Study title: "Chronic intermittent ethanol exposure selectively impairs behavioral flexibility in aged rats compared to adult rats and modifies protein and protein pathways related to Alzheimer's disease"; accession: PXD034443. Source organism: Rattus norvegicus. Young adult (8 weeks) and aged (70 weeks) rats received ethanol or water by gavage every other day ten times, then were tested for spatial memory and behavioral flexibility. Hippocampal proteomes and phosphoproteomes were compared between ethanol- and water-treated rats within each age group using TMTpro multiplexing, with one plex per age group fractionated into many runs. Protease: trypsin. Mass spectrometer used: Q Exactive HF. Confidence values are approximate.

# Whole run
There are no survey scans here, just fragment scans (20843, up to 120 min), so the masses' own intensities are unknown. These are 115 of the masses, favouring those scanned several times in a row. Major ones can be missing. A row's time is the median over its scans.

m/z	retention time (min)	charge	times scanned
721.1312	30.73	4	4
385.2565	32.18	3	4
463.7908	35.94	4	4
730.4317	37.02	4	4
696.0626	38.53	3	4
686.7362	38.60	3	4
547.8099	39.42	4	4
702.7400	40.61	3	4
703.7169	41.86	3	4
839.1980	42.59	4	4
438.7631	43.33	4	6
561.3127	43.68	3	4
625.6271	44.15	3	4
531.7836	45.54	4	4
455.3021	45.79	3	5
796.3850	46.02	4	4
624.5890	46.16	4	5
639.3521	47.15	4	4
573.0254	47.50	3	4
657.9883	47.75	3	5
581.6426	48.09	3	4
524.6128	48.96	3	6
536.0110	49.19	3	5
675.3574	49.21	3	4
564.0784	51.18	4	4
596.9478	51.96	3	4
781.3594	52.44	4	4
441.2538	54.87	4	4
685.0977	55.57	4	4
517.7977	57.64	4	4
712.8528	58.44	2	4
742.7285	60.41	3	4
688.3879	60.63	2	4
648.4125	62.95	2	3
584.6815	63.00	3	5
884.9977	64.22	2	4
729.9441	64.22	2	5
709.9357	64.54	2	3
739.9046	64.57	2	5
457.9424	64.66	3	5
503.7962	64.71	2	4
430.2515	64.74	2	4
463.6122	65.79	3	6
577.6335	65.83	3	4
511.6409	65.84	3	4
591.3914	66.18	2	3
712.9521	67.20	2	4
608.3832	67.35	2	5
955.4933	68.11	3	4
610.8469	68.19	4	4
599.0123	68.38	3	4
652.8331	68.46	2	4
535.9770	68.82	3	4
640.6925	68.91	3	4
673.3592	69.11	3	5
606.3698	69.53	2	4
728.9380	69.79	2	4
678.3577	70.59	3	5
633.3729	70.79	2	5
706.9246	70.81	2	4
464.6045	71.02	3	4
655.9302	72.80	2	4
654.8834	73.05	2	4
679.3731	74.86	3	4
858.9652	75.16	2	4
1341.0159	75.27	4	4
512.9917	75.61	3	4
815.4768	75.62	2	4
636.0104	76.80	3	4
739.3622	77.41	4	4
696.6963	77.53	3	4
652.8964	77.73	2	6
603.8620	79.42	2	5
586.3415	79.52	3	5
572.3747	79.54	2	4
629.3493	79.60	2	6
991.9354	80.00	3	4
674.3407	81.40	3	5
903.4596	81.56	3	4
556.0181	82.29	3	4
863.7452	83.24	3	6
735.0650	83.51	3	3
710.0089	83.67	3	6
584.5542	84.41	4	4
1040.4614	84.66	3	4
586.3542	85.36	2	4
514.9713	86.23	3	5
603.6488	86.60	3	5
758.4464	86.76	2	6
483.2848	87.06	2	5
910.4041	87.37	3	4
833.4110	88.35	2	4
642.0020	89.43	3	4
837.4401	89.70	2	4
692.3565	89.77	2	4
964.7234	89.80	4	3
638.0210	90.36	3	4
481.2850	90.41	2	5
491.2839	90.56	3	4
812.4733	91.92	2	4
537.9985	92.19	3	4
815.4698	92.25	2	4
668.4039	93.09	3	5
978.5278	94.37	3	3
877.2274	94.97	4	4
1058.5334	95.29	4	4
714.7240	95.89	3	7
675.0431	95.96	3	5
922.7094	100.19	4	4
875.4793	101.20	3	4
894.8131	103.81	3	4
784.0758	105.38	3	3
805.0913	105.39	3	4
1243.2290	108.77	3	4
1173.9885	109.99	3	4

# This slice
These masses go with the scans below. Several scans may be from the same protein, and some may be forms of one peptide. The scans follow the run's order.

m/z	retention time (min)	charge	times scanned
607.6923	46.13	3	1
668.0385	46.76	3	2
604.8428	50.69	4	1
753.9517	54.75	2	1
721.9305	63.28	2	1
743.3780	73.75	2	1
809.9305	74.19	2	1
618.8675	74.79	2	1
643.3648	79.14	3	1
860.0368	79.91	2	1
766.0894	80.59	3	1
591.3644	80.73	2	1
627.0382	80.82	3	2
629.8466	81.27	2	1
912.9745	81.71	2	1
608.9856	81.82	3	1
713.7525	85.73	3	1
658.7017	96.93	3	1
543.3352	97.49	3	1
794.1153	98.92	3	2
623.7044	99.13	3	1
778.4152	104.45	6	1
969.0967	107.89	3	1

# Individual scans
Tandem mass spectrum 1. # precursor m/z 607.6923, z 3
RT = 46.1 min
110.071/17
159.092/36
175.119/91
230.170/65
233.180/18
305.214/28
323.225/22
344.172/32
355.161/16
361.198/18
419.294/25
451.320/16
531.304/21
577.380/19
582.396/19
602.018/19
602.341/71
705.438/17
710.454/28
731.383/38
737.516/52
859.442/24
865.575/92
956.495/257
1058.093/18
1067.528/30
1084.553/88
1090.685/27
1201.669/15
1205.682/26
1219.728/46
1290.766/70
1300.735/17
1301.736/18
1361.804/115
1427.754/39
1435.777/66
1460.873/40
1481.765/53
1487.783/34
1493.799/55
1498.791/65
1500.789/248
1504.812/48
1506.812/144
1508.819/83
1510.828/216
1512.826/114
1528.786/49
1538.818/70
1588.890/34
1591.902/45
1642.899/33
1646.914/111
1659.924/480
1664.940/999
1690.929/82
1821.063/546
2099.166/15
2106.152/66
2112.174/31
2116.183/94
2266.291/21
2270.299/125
Ion assignments: 175.119 = y1; 361.198 = y2; 531.304 = y4; 602.341 = y5; 731.383 = y6; 859.442 = y7; 956.495 = y8; 1084.553 = y9; 737.516 = b1; 865.575 = b2; 1090.685 = b4; 1219.728 = b5; 1290.766 = b6; 1361.804 = b7; 1460.873 = b8; 344.172 = y2-NH3; 1067.528 = y9-NH3; 602.018 = p-NH3+++; 1821.063 = p; 355.161 = internal-PQE; 159.092 = imm(W); 305.214 = intact tag
Peptide matches:
#1 (tmtpro)-K(tmtpro)QPQEAAVWR - very high
Protein: Pcyox1l protein (Pcyox1l, B5DEI0)

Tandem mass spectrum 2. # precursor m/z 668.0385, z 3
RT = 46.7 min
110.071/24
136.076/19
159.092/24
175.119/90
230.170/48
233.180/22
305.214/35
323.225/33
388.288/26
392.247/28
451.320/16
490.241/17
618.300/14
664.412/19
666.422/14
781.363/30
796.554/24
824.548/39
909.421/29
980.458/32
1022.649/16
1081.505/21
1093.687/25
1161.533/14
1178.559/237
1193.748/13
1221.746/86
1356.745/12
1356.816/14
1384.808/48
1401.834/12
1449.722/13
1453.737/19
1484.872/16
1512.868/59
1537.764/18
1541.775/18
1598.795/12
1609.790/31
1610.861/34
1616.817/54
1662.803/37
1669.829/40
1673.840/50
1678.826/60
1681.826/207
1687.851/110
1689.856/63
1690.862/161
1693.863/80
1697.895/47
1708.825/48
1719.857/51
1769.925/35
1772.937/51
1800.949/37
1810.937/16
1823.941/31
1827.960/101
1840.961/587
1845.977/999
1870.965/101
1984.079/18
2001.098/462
Ion assignments: 175.119 = y1; 490.241 = y3; 618.300 = y4; 781.363 = y5; 909.421 = y6; 980.458 = y7; 1081.505 = y8; 1178.559 = y9; 1610.861 = y10; 392.247 = b1; 824.548 = b2; 1022.649 = b4; 1093.687 = b5; 1221.746 = b6; 1384.808 = b7; 1512.868 = b8; 1161.533 = y9-NH3; 796.554 = a2; 1193.748 = a6; 1356.816 = a7; 1484.872 = a8; 136.076 = imm(Y); 159.092 = imm(W); 305.214 = intact tag
Peptide matches:
#1 (tmtpro)-SK(tmtpro)PTAQYQWER - very high
Protein: Endothelial cell-selective adhesion molecule (Esam, Q6AYD4)

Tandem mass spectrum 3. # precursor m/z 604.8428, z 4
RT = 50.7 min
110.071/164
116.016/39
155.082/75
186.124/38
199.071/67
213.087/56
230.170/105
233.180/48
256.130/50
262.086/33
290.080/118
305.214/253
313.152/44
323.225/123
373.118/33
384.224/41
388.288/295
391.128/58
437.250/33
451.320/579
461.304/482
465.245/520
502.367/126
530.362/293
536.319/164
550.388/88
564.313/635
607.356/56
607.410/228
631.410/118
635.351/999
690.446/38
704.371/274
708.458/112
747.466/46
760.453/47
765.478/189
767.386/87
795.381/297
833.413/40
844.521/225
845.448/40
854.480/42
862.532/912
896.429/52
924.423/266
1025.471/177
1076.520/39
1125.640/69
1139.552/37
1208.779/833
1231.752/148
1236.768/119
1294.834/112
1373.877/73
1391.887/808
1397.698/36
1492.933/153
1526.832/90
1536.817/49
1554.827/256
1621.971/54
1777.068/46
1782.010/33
Ion assignments: 451.320 = y1; 550.388 = y2; 607.410 = y3; 708.458 = y4; 765.478 = y5; 862.532 = y6; 1294.834 = y7; 1391.887 = y8; 1492.933 = y9; 1621.971 = y10; 1782.010 = y11; 465.245 = b1; 564.313 = b2; 635.351 = b3; 795.381 = b4; 924.423 = b5; 1025.471 = b6; 1554.827 = b8; 690.446 = y4-H2O; 747.466 = y5-H2O; 844.521 = y6-H2O; 1373.877 = y8-H2O; 1536.817 = b8-H2O; 437.250 = a1; 536.319 = a2; 607.356 = a3; 767.386 = a4; 896.429 = a5; 1526.832 = a8; 155.082 = internal-PG; 256.130 = internal-PGT; 262.086 = internal-C(cam)E-CO; 290.080 = internal-C(cam)E; 313.152 = internal-PGTG; 373.118 = internal-C(cam)ET-H2O; 391.128 = internal-C(cam)ET; 502.367 = internal-PK(tmtpro)-CO; 530.362 = internal-PK(tmtpro); 631.410 = internal-TPK(tmtpro); 760.453 = internal-ETPK(tmtpro); 305.214 = intact tag
Peptide matches:
#1 (tmtpro)-C(cam)VAC(cam)ETPK(tmtpro)PGTGVK(tmtpro) - very high
Protein: Nuclear pore complex protein Nup153 (Nup153, P49791)

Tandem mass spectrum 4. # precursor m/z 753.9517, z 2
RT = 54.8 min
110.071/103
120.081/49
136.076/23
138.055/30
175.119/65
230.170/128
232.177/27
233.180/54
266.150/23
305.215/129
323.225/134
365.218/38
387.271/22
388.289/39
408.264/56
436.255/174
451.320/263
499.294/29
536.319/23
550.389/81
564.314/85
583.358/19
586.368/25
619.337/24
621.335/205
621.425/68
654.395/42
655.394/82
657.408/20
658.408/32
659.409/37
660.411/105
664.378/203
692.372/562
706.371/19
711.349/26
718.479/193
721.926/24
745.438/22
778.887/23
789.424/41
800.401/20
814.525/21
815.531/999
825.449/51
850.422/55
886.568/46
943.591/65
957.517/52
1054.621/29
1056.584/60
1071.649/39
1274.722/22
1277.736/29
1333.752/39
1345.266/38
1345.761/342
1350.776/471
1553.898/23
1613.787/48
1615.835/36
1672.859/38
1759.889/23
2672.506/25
Ion assignments: 451.320 = y1; 550.389 = y2; 621.425 = y3; 718.479 = y4; 815.531 = y5; 886.568 = y6; 943.591 = y7; 1071.649 = y8; 436.255 = b1; 564.314 = b2; 621.335 = b3; 692.372 = b4; 789.424 = b5; 957.517 = b7; 1056.584 = b8; 1054.621 = y8-NH3; 664.378 = a4; 745.438 = p-NH3++; 266.150 = internal-APP; 365.218 = internal-PPAV; 305.215 = intact tag
Peptide matches:
#1 (tmtpro)-MQGAPPAVK(tmtpro) - very high
Protein: SET binding factor 1 (Sbf1, M0RAP5)

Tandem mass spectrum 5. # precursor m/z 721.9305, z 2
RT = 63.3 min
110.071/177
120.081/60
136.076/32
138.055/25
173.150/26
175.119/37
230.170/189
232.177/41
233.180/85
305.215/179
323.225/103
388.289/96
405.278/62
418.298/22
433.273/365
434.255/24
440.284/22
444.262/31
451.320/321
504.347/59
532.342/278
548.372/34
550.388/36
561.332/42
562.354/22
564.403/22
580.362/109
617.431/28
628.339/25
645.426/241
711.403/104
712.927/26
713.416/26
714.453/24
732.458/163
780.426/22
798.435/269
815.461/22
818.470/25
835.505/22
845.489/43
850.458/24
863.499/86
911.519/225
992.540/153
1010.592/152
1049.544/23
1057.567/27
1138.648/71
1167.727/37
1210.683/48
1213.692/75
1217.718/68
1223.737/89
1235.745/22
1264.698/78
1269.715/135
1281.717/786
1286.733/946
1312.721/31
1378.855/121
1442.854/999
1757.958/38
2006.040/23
Ion assignments: 451.320 = y1; 580.362 = y2; 711.403 = y3; 798.435 = y4; 911.519 = y5; 1010.592 = y6; 433.273 = b1; 532.342 = b2; 645.426 = b3; 732.458 = b4; 863.499 = b5; 992.540 = b6; 562.354 = y2-H2O; 780.426 = y4-H2O; 714.453 = b4-H2O; 845.489 = b5-H2O; 405.278 = a1; 504.347 = a2; 617.431 = a3; 835.505 = a5; 712.927 = p-H2O++; 713.416 = p-NH3++; 1442.854 = p; 305.215 = intact tag
Peptide matches:
#1 (tmtpro)-QVLSMEK(tmtpro) - very high
Protein: Potassium voltage-gated channel subfamily KQT member 2 (Kcnq2, O88943) (or a close relative)

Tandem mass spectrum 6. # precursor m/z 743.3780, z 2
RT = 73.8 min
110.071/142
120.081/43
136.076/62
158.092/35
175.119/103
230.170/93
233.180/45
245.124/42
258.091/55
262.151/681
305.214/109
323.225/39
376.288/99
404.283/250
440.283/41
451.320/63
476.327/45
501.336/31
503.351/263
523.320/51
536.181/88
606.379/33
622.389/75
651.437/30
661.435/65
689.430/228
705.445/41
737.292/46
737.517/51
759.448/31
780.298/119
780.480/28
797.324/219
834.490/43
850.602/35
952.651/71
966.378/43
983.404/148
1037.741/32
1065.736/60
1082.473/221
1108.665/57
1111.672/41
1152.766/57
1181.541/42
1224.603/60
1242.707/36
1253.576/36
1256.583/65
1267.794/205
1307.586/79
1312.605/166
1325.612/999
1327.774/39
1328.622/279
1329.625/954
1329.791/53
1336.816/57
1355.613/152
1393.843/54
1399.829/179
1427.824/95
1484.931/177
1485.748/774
Ion assignments: 175.119 = y1; 262.151 = y2; 797.324 = y6; 983.404 = y7; 1082.473 = y8; 404.283 = b1; 503.351 = b2; 689.430 = b3; 1224.603 = b7; 158.092 = y1-NH3; 245.124 = y2-NH3; 780.298 = y6-NH3; 966.378 = y7-NH3; 376.288 = a1; 661.435 = a3; 1485.748 = p; 536.181 = internal-PC(cam)YD; 136.076 = imm(Y); 305.214 = intact tag
Peptide matches:
#1 (tmtpro)-VVWPC(cam)YDSR - very high
Protein: SET binding factor 1 (Sbf1, M0RAP5)

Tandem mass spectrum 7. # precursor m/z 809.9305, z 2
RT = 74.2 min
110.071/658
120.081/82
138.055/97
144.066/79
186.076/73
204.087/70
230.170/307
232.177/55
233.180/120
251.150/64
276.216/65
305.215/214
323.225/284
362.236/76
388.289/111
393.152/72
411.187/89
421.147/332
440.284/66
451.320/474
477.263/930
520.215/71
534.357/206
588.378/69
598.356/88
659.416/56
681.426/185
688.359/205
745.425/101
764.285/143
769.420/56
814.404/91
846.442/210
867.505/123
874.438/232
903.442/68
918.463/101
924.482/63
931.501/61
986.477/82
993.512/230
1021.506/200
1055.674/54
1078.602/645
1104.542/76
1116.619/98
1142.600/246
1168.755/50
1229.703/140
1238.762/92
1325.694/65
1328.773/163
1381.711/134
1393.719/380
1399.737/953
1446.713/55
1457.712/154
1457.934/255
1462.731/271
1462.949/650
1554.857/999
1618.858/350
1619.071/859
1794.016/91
Ion assignments: 451.320 = y1; 598.356 = y2; 745.425 = y3; 931.501 = y4; 1142.600 = y6; 362.236 = b1; 477.263 = b2; 688.359 = b4; 874.438 = b5; 1021.506 = b6; 534.357 = y2-CH4SO; 681.426 = y3-CH4SO; 867.505 = y4-CH4SO; 1078.602 = y6-CH4SO; 1104.542 = b7-CH4SO; 846.442 = a5; 993.512 = a6; 1618.858 = p; 120.081 = imm(F); 305.215 = intact tag
Peptide matches:
#1 (tmtpro)-GDPNWFM(ox)K(tmtpro) - very high
Protein: Transgelin (Tagln, P31232)

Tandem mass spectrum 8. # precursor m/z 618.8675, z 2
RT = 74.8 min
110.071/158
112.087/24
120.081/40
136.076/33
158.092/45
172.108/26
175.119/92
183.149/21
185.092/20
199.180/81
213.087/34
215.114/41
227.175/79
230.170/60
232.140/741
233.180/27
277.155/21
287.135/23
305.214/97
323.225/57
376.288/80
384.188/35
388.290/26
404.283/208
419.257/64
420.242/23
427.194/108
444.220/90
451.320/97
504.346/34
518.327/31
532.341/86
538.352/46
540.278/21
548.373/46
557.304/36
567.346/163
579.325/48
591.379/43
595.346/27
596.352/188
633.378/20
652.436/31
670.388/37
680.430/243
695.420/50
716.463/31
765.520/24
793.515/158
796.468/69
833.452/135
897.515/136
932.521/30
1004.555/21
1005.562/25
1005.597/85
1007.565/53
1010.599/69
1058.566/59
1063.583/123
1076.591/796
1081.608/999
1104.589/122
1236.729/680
Ion assignments: 175.119 = y1; 232.140 = y2; 444.220 = y4; 557.304 = y5; 670.388 = y6; 833.452 = y7; 404.283 = b1; 567.346 = b2; 680.430 = b3; 793.515 = b4; 1005.597 = b6; 158.092 = y1-NH3; 215.114 = y2-NH3; 427.194 = y4-NH3; 540.278 = y5-NH3; 376.288 = a1; 652.436 = a3; 765.520 = a4; 1236.729 = p; 112.087 = imm(R-NH3); 136.076 = imm(Y); 305.214 = intact tag
Peptide matches:
#1 (tmtpro)-VYLLPDGR - very high
Protein: SET binding factor 1 (Sbf1, M0RAP5)

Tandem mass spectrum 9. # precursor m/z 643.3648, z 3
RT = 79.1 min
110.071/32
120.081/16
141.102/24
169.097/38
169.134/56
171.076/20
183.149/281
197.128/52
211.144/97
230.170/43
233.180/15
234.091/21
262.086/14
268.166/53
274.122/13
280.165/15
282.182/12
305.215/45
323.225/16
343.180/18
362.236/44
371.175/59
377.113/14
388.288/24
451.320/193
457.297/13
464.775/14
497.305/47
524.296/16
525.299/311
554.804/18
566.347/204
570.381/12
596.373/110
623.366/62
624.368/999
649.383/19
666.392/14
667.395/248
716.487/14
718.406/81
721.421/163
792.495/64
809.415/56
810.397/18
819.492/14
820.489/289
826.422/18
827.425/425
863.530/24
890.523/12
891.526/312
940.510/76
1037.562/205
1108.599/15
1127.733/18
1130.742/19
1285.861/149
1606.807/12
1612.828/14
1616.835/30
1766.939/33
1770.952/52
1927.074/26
Ion assignments: 451.320 = y1; 566.347 = y2; 667.395 = y3; 827.425 = y4; 940.510 = y5; 1037.562 = y6; 1108.599 = y7; 554.804 = y7++; 362.236 = b1; 525.299 = b2; 624.368 = b3; 721.421 = b4; 820.489 = b5; 891.526 = b6; 649.383 = y3-H2O; 809.415 = y4-H2O; 810.397 = y4-NH3; 497.305 = a2; 596.373 = a3; 792.495 = a5; 863.530 = a6; 141.102 = internal-AP-CO; 169.097 = internal-AP; 169.134 = internal-VP-CO; 183.149 = internal-PI-CO; 197.128 = internal-VP; 211.144 = internal-PI; 234.091 = internal-C(cam)T-CO; 262.086 = internal-C(cam)T; 268.166 = internal-PVA; 274.122 = internal-IC(cam); 282.182 = internal-API; 371.175 = internal-PIC(cam); 377.113 = internal-C(cam)TD; 305.215 = intact tag
Peptide matches:
#1 (tmtpro)-GYVPVAPIC(cam)TDK(tmtpro) - very high
Protein: Putative protein-lysine deacylase ABHD14B (Abhd14b, Q6DGG1)

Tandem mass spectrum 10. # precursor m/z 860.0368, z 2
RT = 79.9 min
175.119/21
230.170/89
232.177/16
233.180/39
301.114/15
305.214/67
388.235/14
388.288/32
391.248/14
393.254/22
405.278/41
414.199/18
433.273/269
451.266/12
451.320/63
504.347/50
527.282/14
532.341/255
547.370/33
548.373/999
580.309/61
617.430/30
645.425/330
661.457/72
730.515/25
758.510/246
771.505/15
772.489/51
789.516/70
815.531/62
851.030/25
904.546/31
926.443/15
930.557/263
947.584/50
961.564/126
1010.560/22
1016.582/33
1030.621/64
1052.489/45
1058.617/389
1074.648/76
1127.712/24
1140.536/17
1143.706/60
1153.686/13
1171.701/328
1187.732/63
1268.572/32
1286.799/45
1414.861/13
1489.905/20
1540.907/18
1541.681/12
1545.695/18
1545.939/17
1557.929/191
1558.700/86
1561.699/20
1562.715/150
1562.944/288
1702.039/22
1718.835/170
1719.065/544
Ion assignments: 451.320 = y1; 548.373 = y2; 661.457 = y3; 789.516 = y4; 904.546 = y5; 961.564 = y6; 1074.648 = y7; 1187.732 = y8; 1286.799 = y9; 433.273 = b1; 532.341 = b2; 645.425 = b3; 758.510 = b4; 815.531 = b5; 930.557 = b6; 1058.617 = b7; 1171.701 = b8; 771.505 = y4-H2O; 772.489 = y4-NH3; 1153.686 = b8-H2O; 405.278 = a1; 504.347 = a2; 617.430 = a3; 730.515 = a4; 1030.621 = a7; 1143.706 = a8; 851.030 = p-H2O++; 1719.065 = p; 301.114 = internal-GDQ; 414.199 = internal-LGDQ; 305.214 = intact tag
Peptide matches:
#1 (tmtpro)-QVLLGDQIPK(tmtpro) - very high
Protein: Proteasome subunit beta type-6 (Psmb6, P28073)

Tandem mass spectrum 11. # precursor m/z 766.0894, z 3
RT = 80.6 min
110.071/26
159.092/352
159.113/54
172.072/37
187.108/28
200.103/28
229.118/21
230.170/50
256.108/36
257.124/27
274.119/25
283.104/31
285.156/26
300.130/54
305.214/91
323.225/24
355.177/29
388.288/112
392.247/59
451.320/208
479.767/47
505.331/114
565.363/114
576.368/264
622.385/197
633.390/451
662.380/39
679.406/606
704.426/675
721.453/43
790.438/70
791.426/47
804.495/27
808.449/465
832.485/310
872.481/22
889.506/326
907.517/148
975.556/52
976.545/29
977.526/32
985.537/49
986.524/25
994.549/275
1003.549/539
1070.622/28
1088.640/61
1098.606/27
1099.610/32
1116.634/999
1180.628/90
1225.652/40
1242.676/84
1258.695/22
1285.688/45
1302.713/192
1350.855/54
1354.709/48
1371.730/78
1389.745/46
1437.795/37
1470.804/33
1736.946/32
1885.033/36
Ion assignments: 451.320 = y1; 565.363 = y2; 622.385 = y3; 679.406 = y4; 808.449 = y5; 907.517 = y6; 994.549 = y7; 1180.628 = y8; 392.247 = b1; 505.331 = b2; 576.368 = b3; 633.390 = b4; 704.426 = b5; 832.485 = b6; 889.506 = b7; 1003.549 = b8; 1116.634 = b9; 1302.713 = b10; 1389.745 = b11; 662.380 = y4-NH3; 790.438 = y5-H2O; 791.426 = y5-NH3; 976.545 = y7-H2O; 977.526 = y7-NH3; 872.481 = b7-NH3; 985.537 = b8-H2O; 986.524 = b8-NH3; 1099.610 = b9-NH3; 1285.688 = b10-NH3; 1371.730 = b11-H2O; 1470.804 = b12-H2O; 804.495 = a6; 975.556 = a8; 1088.640 = a9; 159.113 = internal-SV-CO; 172.072 = internal-GN; 187.108 = internal-SV; 200.103 = internal-AQ; 229.118 = internal-VE; 256.108 = internal-WS-H2O; 257.124 = internal-GAQ; 274.119 = internal-WS; 285.156 = internal-GNL; 300.130 = internal-QGN; 159.092 = imm(W); 305.214 = intact tag
Peptide matches:
#1 (tmtpro)-SLAGAQGNLWSVEGGNK(tmtpro) - very high
Protein: Pcyox1l protein (Pcyox1l, B5DEI0)

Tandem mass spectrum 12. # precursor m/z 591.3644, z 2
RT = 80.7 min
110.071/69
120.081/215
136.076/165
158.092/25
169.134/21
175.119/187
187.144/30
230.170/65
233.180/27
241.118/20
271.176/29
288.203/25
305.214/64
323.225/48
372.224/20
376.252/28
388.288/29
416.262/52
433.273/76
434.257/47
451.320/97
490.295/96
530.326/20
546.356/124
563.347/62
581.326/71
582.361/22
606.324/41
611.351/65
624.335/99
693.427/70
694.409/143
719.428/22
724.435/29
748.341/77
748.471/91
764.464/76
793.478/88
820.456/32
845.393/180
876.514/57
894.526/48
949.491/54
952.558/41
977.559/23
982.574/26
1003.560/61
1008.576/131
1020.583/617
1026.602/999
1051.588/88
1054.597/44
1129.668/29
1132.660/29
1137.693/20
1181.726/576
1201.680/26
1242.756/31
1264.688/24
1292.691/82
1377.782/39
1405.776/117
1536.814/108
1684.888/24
Ion assignments: 175.119 = y1; 288.203 = y2; 748.471 = y6; 434.257 = b1; 581.326 = b2; 694.409 = b3; 793.478 = b4; 894.526 = b5; 158.092 = y1-NH3; 271.176 = y2-NH3; 372.224 = y3-NH3; 876.514 = b5-H2O; 582.361 = p-H2O++; 1181.726 = p; 120.081 = imm(F); 305.214 = intact tag
Peptide matches:
#1 (tmtpro)-EFLVTIR - very high
Protein: Autophagy related 2A (Atg2a, A0A8I6A310)

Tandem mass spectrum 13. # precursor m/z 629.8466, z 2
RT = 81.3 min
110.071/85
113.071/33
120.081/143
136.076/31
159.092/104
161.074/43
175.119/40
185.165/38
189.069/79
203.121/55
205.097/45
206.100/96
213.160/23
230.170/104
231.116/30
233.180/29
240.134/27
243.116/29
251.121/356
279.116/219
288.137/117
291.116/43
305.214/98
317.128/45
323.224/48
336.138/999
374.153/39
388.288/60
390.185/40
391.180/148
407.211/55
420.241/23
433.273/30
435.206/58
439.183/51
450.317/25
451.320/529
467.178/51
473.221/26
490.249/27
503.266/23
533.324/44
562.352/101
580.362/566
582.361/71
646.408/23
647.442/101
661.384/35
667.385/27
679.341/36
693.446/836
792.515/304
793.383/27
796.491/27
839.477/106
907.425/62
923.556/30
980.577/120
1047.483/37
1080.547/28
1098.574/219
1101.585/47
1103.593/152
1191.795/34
Ion assignments: 451.320 = y1; 580.362 = y2; 693.446 = y3; 792.515 = y4; 923.556 = y5; 980.577 = y6; 279.116 = b2; 336.138 = b3; 467.178 = b4; 562.352 = y2-H2O; 251.121 = a2; 439.183 = a4; 161.074 = internal-GM-CO; 185.165 = internal-VL-CO; 189.069 = internal-GM; 203.121 = internal-MV-CO; 205.097 = internal-FG; 213.160 = internal-VL; 231.116 = internal-MV; 288.137 = internal-GMV; 435.206 = internal-FGMV; 120.081 = imm(F); 305.214 = intact tag
Peptide matches:
#1 MFGMVLEK(tmtpro) - very high
Protein: Exportin-2 (Cse1l, A0ABK0L107)

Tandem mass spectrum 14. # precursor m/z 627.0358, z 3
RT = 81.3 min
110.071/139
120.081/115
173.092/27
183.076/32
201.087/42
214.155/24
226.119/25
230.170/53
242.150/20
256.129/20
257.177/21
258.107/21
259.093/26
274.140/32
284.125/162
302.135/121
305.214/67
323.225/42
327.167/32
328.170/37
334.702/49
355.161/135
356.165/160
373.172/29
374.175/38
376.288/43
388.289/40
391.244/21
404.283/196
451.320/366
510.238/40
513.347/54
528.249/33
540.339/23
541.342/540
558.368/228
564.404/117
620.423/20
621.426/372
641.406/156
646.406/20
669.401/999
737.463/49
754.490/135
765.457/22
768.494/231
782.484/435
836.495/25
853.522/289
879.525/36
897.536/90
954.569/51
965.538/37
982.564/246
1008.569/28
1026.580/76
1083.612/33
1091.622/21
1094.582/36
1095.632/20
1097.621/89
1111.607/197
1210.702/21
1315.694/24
Ion assignments: 451.320 = y1; 564.404 = y2; 621.426 = y3; 768.494 = y4; 897.536 = y5; 1026.580 = y6; 1097.621 = y7; 1210.702 = y8; 404.283 = b1; 541.342 = b2; 669.401 = b3; 782.484 = b4; 853.522 = b5; 982.564 = b6; 1111.607 = b7; 1315.694 = b9; 879.525 = y5-H2O; 1008.569 = y6-H2O; 765.457 = b4-NH3; 836.495 = b5-NH3; 965.538 = b6-NH3; 1094.582 = b7-NH3; 376.288 = a1; 513.347 = a2; 641.406 = a3; 754.490 = a4; 954.569 = a6; 1083.612 = a7; 173.092 = internal-AE-CO; 183.076 = internal-AE-H2O; 201.087 = internal-AE; 214.155 = internal-QL-CO; 242.150 = internal-QL; 259.093 = internal-EE; 110.071 = imm(H); 120.081 = imm(F); 305.214 = intact tag
Peptide matches:
#1 (tmtpro)-VHQLAEEFGLK(tmtpro) - very high
Protein: DNA-binding protein SMUBP-2 (Ighmbp2, Q9EQN5)

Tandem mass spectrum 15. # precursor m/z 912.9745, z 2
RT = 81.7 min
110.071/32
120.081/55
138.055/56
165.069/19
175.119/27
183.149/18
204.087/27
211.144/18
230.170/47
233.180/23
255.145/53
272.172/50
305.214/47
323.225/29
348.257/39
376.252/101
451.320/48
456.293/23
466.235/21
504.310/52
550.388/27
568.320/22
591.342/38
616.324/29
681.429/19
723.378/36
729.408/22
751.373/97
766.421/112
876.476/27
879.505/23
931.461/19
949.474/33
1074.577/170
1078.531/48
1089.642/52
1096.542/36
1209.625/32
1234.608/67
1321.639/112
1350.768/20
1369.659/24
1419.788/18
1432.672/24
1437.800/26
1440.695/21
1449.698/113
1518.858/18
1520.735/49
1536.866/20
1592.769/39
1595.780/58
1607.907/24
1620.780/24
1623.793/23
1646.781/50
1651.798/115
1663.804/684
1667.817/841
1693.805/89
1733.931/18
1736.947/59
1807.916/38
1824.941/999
Ion assignments: 175.119 = y1; 272.172 = y2; 456.293 = y4; 616.324 = y5; 729.408 = y6; 876.476 = y7; 1074.577 = y9; 1234.608 = y10; 1321.639 = y11; 1449.698 = y12; 376.252 = b1; 504.310 = b2; 591.342 = b3; 751.373 = b4; 949.474 = b6; 1096.542 = b7; 1209.625 = b8; 1369.659 = b9; 1440.695 = b10; 255.145 = y2-NH3; 1432.672 = y12-NH3; 931.461 = b6-H2O; 1078.531 = b7-H2O; 348.257 = a1; 723.378 = a4; 1824.941 = p; 120.081 = imm(F); 305.214 = intact tag
Peptide matches:
#1 (tmtpro)-AQSC(cam)PTFLC(cam)ALPR - very high
Protein: ATP synthase mitochondrial F1 complex assembly factor 1 (Predicted), isoform CRA_a (Atpaf1, A6JZ48)

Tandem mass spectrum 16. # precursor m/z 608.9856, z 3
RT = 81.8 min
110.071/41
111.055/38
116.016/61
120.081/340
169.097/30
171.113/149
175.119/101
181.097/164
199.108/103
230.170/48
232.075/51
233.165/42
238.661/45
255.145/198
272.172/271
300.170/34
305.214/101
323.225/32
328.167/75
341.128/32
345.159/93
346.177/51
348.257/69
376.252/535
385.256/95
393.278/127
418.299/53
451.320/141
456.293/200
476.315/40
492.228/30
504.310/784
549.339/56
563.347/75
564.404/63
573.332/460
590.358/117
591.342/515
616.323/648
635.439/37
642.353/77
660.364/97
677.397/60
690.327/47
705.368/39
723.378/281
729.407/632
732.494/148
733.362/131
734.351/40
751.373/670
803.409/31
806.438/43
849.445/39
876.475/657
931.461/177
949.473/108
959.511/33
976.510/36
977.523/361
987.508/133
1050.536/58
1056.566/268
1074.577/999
The same neutral mass as scan 15, at another charge and at about the same time. Shared peaks include that scan's b6, y1, y2, y4, y5, y6, y7 and y9.
Ion assignments: 175.119 = y1; 272.172 = y2; 385.256 = y3; 456.293 = y4; 616.323 = y5; 729.407 = y6; 876.475 = y7; 977.523 = y8; 1074.577 = y9; 376.252 = b1; 504.310 = b2; 591.342 = b3; 751.373 = b4; 949.473 = b6; 255.145 = y2-NH3; 959.511 = y8-H2O; 1056.566 = y9-H2O; 573.332 = b3-H2O; 733.362 = b4-H2O; 734.351 = b4-NH3; 931.461 = b6-H2O; 348.257 = a1; 476.315 = a2; 563.347 = a3; 723.378 = a4; 171.113 = internal-PT-CO; 181.097 = internal-PT-H2O; 199.108 = internal-PT; 232.075 = internal-C(cam)A; 328.167 = internal-PTF-H2O; 345.159 = internal-LC(cam)A; 346.177 = internal-PTF; 492.228 = internal-FLC(cam)A; 690.327 = internal-PTFLC(cam)A; 120.081 = imm(F); 305.214 = intact tag
Peptide matches:
#1 (tmtpro)-AQSC(cam)PTFLC(cam)ALPR - very high
Protein: ATP synthase mitochondrial F1 complex assembly factor 1 (Predicted), isoform CRA_a (Atpaf1, A6JZ48)
Probably mixed in: (tmtpro)-IMQETSVPALK(tmtpro) (3+, m/z 609.03): 451.320 = y1; 549.339 = b2; 564.404 = y2; 635.439 = y3; 677.397 = b3; 732.494 = y4; 806.438 = b4

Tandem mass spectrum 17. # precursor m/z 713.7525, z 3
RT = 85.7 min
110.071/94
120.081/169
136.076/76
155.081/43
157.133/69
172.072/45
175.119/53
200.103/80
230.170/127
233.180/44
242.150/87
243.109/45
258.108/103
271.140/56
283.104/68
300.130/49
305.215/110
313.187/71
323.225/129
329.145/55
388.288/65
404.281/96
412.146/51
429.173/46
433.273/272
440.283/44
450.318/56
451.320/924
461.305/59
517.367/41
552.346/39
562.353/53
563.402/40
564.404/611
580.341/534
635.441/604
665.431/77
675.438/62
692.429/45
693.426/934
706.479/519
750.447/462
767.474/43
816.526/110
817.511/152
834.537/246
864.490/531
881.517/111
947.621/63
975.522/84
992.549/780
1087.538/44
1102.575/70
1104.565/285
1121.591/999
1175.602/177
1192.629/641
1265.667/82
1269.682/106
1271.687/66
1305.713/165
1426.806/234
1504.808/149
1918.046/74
Ion assignments: 451.320 = y1; 564.404 = y2; 635.441 = y3; 706.479 = y4; 834.537 = y5; 947.621 = y6; 433.273 = b1; 580.341 = b2; 693.426 = b3; 750.447 = b4; 864.490 = b5; 992.549 = b6; 1121.591 = b7; 1192.629 = b8; 1305.713 = b9; 1504.808 = b11; 817.511 = y5-NH3; 975.522 = b6-NH3; 1104.565 = b7-NH3; 1175.602 = b8-NH3; 552.346 = a2; 665.431 = a3; 172.072 = internal-GN; 200.103 = internal-QA; 242.150 = internal-IQ; 243.109 = internal-NQ; 258.108 = internal-QE; 271.140 = internal-QAA; 300.130 = internal-GNQ; 313.187 = internal-AIQ; 329.145 = internal-QEA; 429.173 = internal-GNQE; 120.081 = imm(F); 305.215 = intact tag
Peptide matches:
#1 (tmtpro)-QFLGNQEAIQAAIK(tmtpro) - very high
Protein: Phosphoglycerate mutase (Bpgm, Q7TP58)

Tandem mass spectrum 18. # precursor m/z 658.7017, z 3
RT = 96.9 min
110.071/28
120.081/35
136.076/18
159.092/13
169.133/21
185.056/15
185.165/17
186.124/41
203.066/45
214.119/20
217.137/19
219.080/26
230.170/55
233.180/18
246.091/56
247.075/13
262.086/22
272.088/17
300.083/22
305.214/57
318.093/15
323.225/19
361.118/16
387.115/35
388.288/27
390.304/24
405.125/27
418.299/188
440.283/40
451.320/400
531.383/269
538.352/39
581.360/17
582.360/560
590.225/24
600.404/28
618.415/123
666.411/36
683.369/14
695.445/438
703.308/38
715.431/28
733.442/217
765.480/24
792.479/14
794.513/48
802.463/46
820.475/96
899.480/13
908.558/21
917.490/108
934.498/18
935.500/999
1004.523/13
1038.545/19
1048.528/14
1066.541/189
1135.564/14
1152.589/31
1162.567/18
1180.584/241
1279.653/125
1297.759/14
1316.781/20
Ion assignments: 451.320 = y1; 582.360 = y2; 695.445 = y3; 794.513 = y4; 908.558 = y5; 418.299 = b1; 531.383 = b2; 618.415 = b3; 733.442 = b4; 820.475 = b5; 935.500 = b6; 1066.541 = b7; 1180.584 = b8; 1279.653 = b9; 600.404 = b3-H2O; 715.431 = b4-H2O; 802.463 = b5-H2O; 917.490 = b6-H2O; 1048.528 = b7-H2O; 1162.567 = b8-H2O; 390.304 = a1; 792.479 = a5; 1038.545 = a7; 1152.589 = a8; 185.056 = internal-SD-H2O; 186.124 = internal-NV-CO; 203.066 = internal-SD; 214.119 = internal-NV; 219.080 = internal-DM-CO; 246.091 = internal-MN; 247.075 = internal-DM; 300.083 = internal-DSD-H2O; 318.093 = internal-DSD; 361.118 = internal-DMN; 405.125 = internal-SDSD; 305.214 = intact tag
Peptide matches:
#1 (tmtpro)-LLSDSDMNVLMK(tmtpro) - very high
Protein: Armadillo repeat-containing protein 8 (Armc8, F1M943)

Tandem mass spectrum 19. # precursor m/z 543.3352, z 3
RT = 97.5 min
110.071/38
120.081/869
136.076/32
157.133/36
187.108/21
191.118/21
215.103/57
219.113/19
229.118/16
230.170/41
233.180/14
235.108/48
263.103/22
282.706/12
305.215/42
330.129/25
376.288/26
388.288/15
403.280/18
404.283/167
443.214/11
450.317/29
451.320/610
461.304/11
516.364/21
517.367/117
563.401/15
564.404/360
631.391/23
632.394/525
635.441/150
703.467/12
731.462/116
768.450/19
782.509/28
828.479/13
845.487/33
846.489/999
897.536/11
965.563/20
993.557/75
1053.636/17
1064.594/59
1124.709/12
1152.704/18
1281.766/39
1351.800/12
Ion assignments: 451.320 = y1; 564.404 = y2; 282.706 = y2++; 635.441 = y3; 782.509 = y4; 897.536 = y5; 404.283 = b1; 517.367 = b2; 632.394 = b3; 731.462 = b4; 846.489 = b5; 993.557 = b6; 1064.594 = b7; 828.479 = b5-H2O; 376.288 = a1; 703.467 = a4; 965.563 = a6; 187.108 = internal-DV-CO; 191.118 = internal-FA-CO; 215.103 = internal-DV; 219.113 = internal-FA; 229.118 = internal-LD; 235.108 = internal-DF-CO; 263.103 = internal-DF; 330.129 = internal-DVD; 443.214 = internal-LDVD; 120.081 = imm(F); 305.215 = intact tag
Peptide matches:
#1 (tmtpro)-VLDVDFAIK(tmtpro) - very high
Protein: Protein ABHD1 (Abhd1, Q5RK23)

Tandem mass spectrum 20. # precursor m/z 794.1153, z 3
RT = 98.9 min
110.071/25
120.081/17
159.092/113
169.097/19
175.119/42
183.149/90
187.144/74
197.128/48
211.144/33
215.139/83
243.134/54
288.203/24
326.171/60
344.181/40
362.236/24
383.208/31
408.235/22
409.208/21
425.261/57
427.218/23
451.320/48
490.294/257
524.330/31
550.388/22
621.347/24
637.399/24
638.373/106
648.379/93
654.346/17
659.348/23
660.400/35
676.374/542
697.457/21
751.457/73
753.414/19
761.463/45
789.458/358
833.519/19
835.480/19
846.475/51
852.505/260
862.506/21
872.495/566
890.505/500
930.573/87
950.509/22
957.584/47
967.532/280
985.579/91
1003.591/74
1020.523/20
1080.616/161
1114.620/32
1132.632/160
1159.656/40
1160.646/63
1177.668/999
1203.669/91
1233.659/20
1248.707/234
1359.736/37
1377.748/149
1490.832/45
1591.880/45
Ion assignments: 175.119 = y1; 288.203 = y2; 425.261 = y3; 524.330 = y4; 638.373 = y5; 751.457 = y6; 852.505 = y7; 967.532 = y8; 1080.616 = y9; 1177.668 = y10; 1248.707 = y11; 1377.748 = y12; 1490.832 = y13; 1591.880 = y14; 362.236 = b1; 490.294 = b2; 676.374 = b3; 789.458 = b4; 890.505 = b5; 1003.591 = b6; 1132.632 = b7; 1203.669 = b8; 408.235 = y3-NH3; 621.347 = y5-NH3; 835.480 = y7-NH3; 950.509 = y8-NH3; 1159.656 = y10-H2O; 1160.646 = y10-NH3; 1359.736 = y12-H2O; 659.348 = b3-NH3; 872.495 = b5-H2O; 985.579 = b6-H2O; 1114.620 = b7-H2O; 648.379 = a3; 761.463 = a4; 862.506 = a5; 169.097 = internal-AP; 183.149 = internal-PL-CO; 187.144 = internal-LT-CO; 197.128 = internal-LT-H2O; 211.144 = internal-PL; 215.139 = internal-LT; 243.134 = internal-LE; 326.171 = internal-PLD; 344.181 = internal-TLE; 427.218 = internal-PLDT; 654.346 = internal-PLDTIN; 110.071 = imm(H); 159.092 = imm(W)
Peptide matches:
#1 (tmtpro)-GQWLTLEAPLDTINVHLR - very high
Protein: Lysosomal alpha-glucosidase (Gaa, Q6P7A9)

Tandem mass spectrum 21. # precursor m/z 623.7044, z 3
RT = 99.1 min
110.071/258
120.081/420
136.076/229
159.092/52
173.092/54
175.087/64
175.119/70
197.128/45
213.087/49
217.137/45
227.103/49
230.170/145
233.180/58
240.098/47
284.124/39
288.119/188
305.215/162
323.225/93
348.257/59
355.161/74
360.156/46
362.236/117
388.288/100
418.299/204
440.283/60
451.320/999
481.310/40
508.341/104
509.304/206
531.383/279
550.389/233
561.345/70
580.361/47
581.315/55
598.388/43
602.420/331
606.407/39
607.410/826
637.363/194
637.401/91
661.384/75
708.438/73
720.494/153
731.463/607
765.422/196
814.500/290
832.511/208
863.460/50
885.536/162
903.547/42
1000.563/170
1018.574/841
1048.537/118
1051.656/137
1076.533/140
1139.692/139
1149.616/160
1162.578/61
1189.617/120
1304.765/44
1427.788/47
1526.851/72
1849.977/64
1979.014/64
Ion assignments: 451.320 = y1; 550.389 = y2; 607.410 = y3; 720.494 = y4; 418.299 = b1; 531.383 = b2; 602.420 = b3; 731.463 = b4; 832.511 = b5; 903.547 = b6; 1018.574 = b7; 1149.616 = b8; 814.500 = b5-H2O; 885.536 = b6-H2O; 1000.563 = b7-H2O; 173.092 = internal-TA; 288.119 = internal-TAD; 305.215 = intact tag
Peptide matches:
#1 (tmtpro)-LLAETADMIGVK(tmtpro) - very high
Protein: Calcium-binding protein 1 (Cabp1, O88751)

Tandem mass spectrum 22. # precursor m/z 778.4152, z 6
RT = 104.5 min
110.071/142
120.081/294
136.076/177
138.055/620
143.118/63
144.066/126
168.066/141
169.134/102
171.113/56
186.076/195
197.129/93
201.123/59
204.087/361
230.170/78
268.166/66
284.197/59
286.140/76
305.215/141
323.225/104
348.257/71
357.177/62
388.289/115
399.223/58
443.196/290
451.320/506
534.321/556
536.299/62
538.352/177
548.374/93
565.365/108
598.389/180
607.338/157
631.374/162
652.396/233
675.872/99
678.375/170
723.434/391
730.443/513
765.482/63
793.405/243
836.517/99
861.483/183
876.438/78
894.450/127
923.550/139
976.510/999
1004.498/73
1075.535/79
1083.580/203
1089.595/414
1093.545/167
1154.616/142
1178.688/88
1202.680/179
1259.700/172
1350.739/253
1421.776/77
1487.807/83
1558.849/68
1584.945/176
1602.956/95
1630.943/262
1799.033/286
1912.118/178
Ion assignments: 451.320 = y1; 598.389 = y2; 1178.688 = y8; 1584.945 = y12; 1558.849 = y25++; 536.299 = b3; 607.338 = b4; 678.375 = b5; 793.405 = b6; 894.450 = b7; 1093.545 = b9; 923.550 = y6-NH3; 876.438 = b7-H2O; 1004.498 = b8-H2O; 1075.535 = b9-H2O; 286.140 = internal-VAD; 357.177 = internal-ELN; 110.071 = imm(H); 120.081 = imm(F); 136.076 = imm(Y); 305.215 = intact tag
Peptide matches:
#1 (tmtpro)-SGSAADTQAVADAVTYQLGFHSIELNEPPLVHTAASLFK(tmtpro) with an M+1 precursor - high
Protein: Proteasome subunit beta type-6 (Psmb6, P28073)

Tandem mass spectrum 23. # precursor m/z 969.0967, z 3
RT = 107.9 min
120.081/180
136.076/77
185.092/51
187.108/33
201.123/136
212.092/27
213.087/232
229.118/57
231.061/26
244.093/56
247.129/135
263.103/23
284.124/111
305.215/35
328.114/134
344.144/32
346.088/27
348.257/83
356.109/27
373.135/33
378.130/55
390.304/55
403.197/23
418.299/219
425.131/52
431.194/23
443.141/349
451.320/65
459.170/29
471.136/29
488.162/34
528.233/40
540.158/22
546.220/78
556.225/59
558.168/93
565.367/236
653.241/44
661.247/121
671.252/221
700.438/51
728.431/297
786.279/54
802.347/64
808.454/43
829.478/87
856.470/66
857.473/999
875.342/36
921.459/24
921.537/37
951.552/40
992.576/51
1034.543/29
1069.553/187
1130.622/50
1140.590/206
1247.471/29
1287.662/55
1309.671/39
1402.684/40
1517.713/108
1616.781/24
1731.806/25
Ion assignments: 247.129 = y2; 802.347 = y7; 418.299 = b1; 565.367 = b2; 728.431 = b3; 857.473 = b4; 1069.553 = b6; 1140.590 = b7; 1287.662 = b8; 1402.684 = b9; 1517.713 = b10; 1616.781 = b11; 1731.806 = b12; 229.118 = y2-H2O; 390.304 = a1; 700.438 = a3; 829.478 = a4; 185.092 = internal-PD-CO; 213.087 = internal-PD; 231.061 = internal-DD; 244.093 = internal-DQ; 263.103 = internal-FD; 284.124 = internal-PDA; 328.114 = internal-DPD; 344.144 = internal-DDL; 346.088 = internal-DDD; 373.135 = internal-DQE; 378.130 = internal-FDD; 431.194 = internal-PDAF; 443.141 = internal-DPDD; 459.170 = internal-DDDL; 488.162 = internal-DQED; 546.220 = internal-PDAFD; 556.225 = internal-PDDDL; 661.247 = internal-PDAFDD; 671.252 = internal-PDDDLD; 120.081 = imm(F); 136.076 = imm(Y); 305.215 = intact tag
Peptide matches:
#1 (tmtpro)-IFYEPDAFDDVDQEDPDDDLDI - very high
Protein: Elongator complex protein 5 (Elp5, Q6IUP3)

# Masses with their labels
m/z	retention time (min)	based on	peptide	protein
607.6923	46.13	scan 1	(tmtpro)-K(tmtpro)QPQEAAVWR	Pcyox1l
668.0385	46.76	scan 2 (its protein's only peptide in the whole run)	(tmtpro)-SK(tmtpro)PTAQYQWER	Esam (rests on one peptide)
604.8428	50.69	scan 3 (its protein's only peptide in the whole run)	(tmtpro)-C(cam)VAC(cam)ETPK(tmtpro)PGTGVK(tmtpro)	Nup153 (rests on one peptide)
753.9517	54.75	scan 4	(tmtpro)-MQGAPPAVK(tmtpro)	Sbf1
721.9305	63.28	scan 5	(tmtpro)-QVLSMEK(tmtpro)	Kcnq2 (or a close relative)
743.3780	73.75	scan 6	(tmtpro)-VVWPC(cam)YDSR	Sbf1
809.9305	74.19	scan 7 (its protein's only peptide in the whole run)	(tmtpro)-GDPNWFM(ox)K(tmtpro)	Tagln (rests on one peptide)
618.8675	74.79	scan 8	(tmtpro)-VYLLPDGR	Sbf1
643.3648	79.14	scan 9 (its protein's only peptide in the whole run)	(tmtpro)-GYVPVAPIC(cam)TDK(tmtpro)	Abhd14b (rests on one peptide)
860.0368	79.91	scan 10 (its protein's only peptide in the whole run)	(tmtpro)-QVLLGDQIPK(tmtpro)	Psmb6 (rests on one peptide)
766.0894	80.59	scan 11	(tmtpro)-SLAGAQGNLWSVEGGNK(tmtpro)	Pcyox1l
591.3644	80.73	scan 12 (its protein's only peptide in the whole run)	(tmtpro)-EFLVTIR	Atg2a (rests on one peptide)
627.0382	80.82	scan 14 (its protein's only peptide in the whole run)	(tmtpro)-VHQLAEEFGLK(tmtpro)	Ighmbp2 (rests on one peptide)
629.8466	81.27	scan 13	MFGMVLEK(tmtpro)	Cse1l
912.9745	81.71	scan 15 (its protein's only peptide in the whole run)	(tmtpro)-AQSC(cam)PTFLC(cam)ALPR	Atpaf1 (rests on one peptide)
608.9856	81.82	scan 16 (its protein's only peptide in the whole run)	(tmtpro)-AQSC(cam)PTFLC(cam)ALPR	Atpaf1 (rests on one peptide)
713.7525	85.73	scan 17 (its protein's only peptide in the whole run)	(tmtpro)-QFLGNQEAIQAAIK(tmtpro)	Bpgm (rests on one peptide)
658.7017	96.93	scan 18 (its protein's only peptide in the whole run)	(tmtpro)-LLSDSDMNVLMK(tmtpro)	Armc8 (rests on one peptide)
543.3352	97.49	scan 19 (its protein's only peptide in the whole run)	(tmtpro)-VLDVDFAIK(tmtpro)	Abhd1 (rests on one peptide)
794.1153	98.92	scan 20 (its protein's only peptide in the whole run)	(tmtpro)-GQWLTLEAPLDTINVHLR	Gaa (rests on one peptide)
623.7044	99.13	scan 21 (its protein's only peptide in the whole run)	(tmtpro)-LLAETADMIGVK(tmtpro)	Cabp1 (rests on one peptide)
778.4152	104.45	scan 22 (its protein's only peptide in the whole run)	(tmtpro)-SGSAADTQAVADAVTYQLGFHSIELNEPPLVHTAASLFK(tmtpro) with an M+1 precursor	Psmb6 (rests on one peptide)
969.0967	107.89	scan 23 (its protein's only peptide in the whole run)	(tmtpro)-IFYEPDAFDDVDQEDPDDDLDI	Elp5 (rests on one peptide)

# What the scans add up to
- Scans 1 and 11: 2 peptides of Pcyox1l protein (Pcyox1l, B5DEI0). These scans cover residues 231-247 and 386-395 of its 494 residues.
- Scans 4, 6 and 8: 3 peptides of SET binding factor 1 (Sbf1, M0RAP5). These scans cover residues 524-532, 902-909 and 1660-1668 of its 1893 residues.
- Scans 10 and 22: 2 peptides of Proteasome subunit beta type-6 (Psmb6, P28073). These scans cover residues 79-117 and 220-229 of its 238 residues.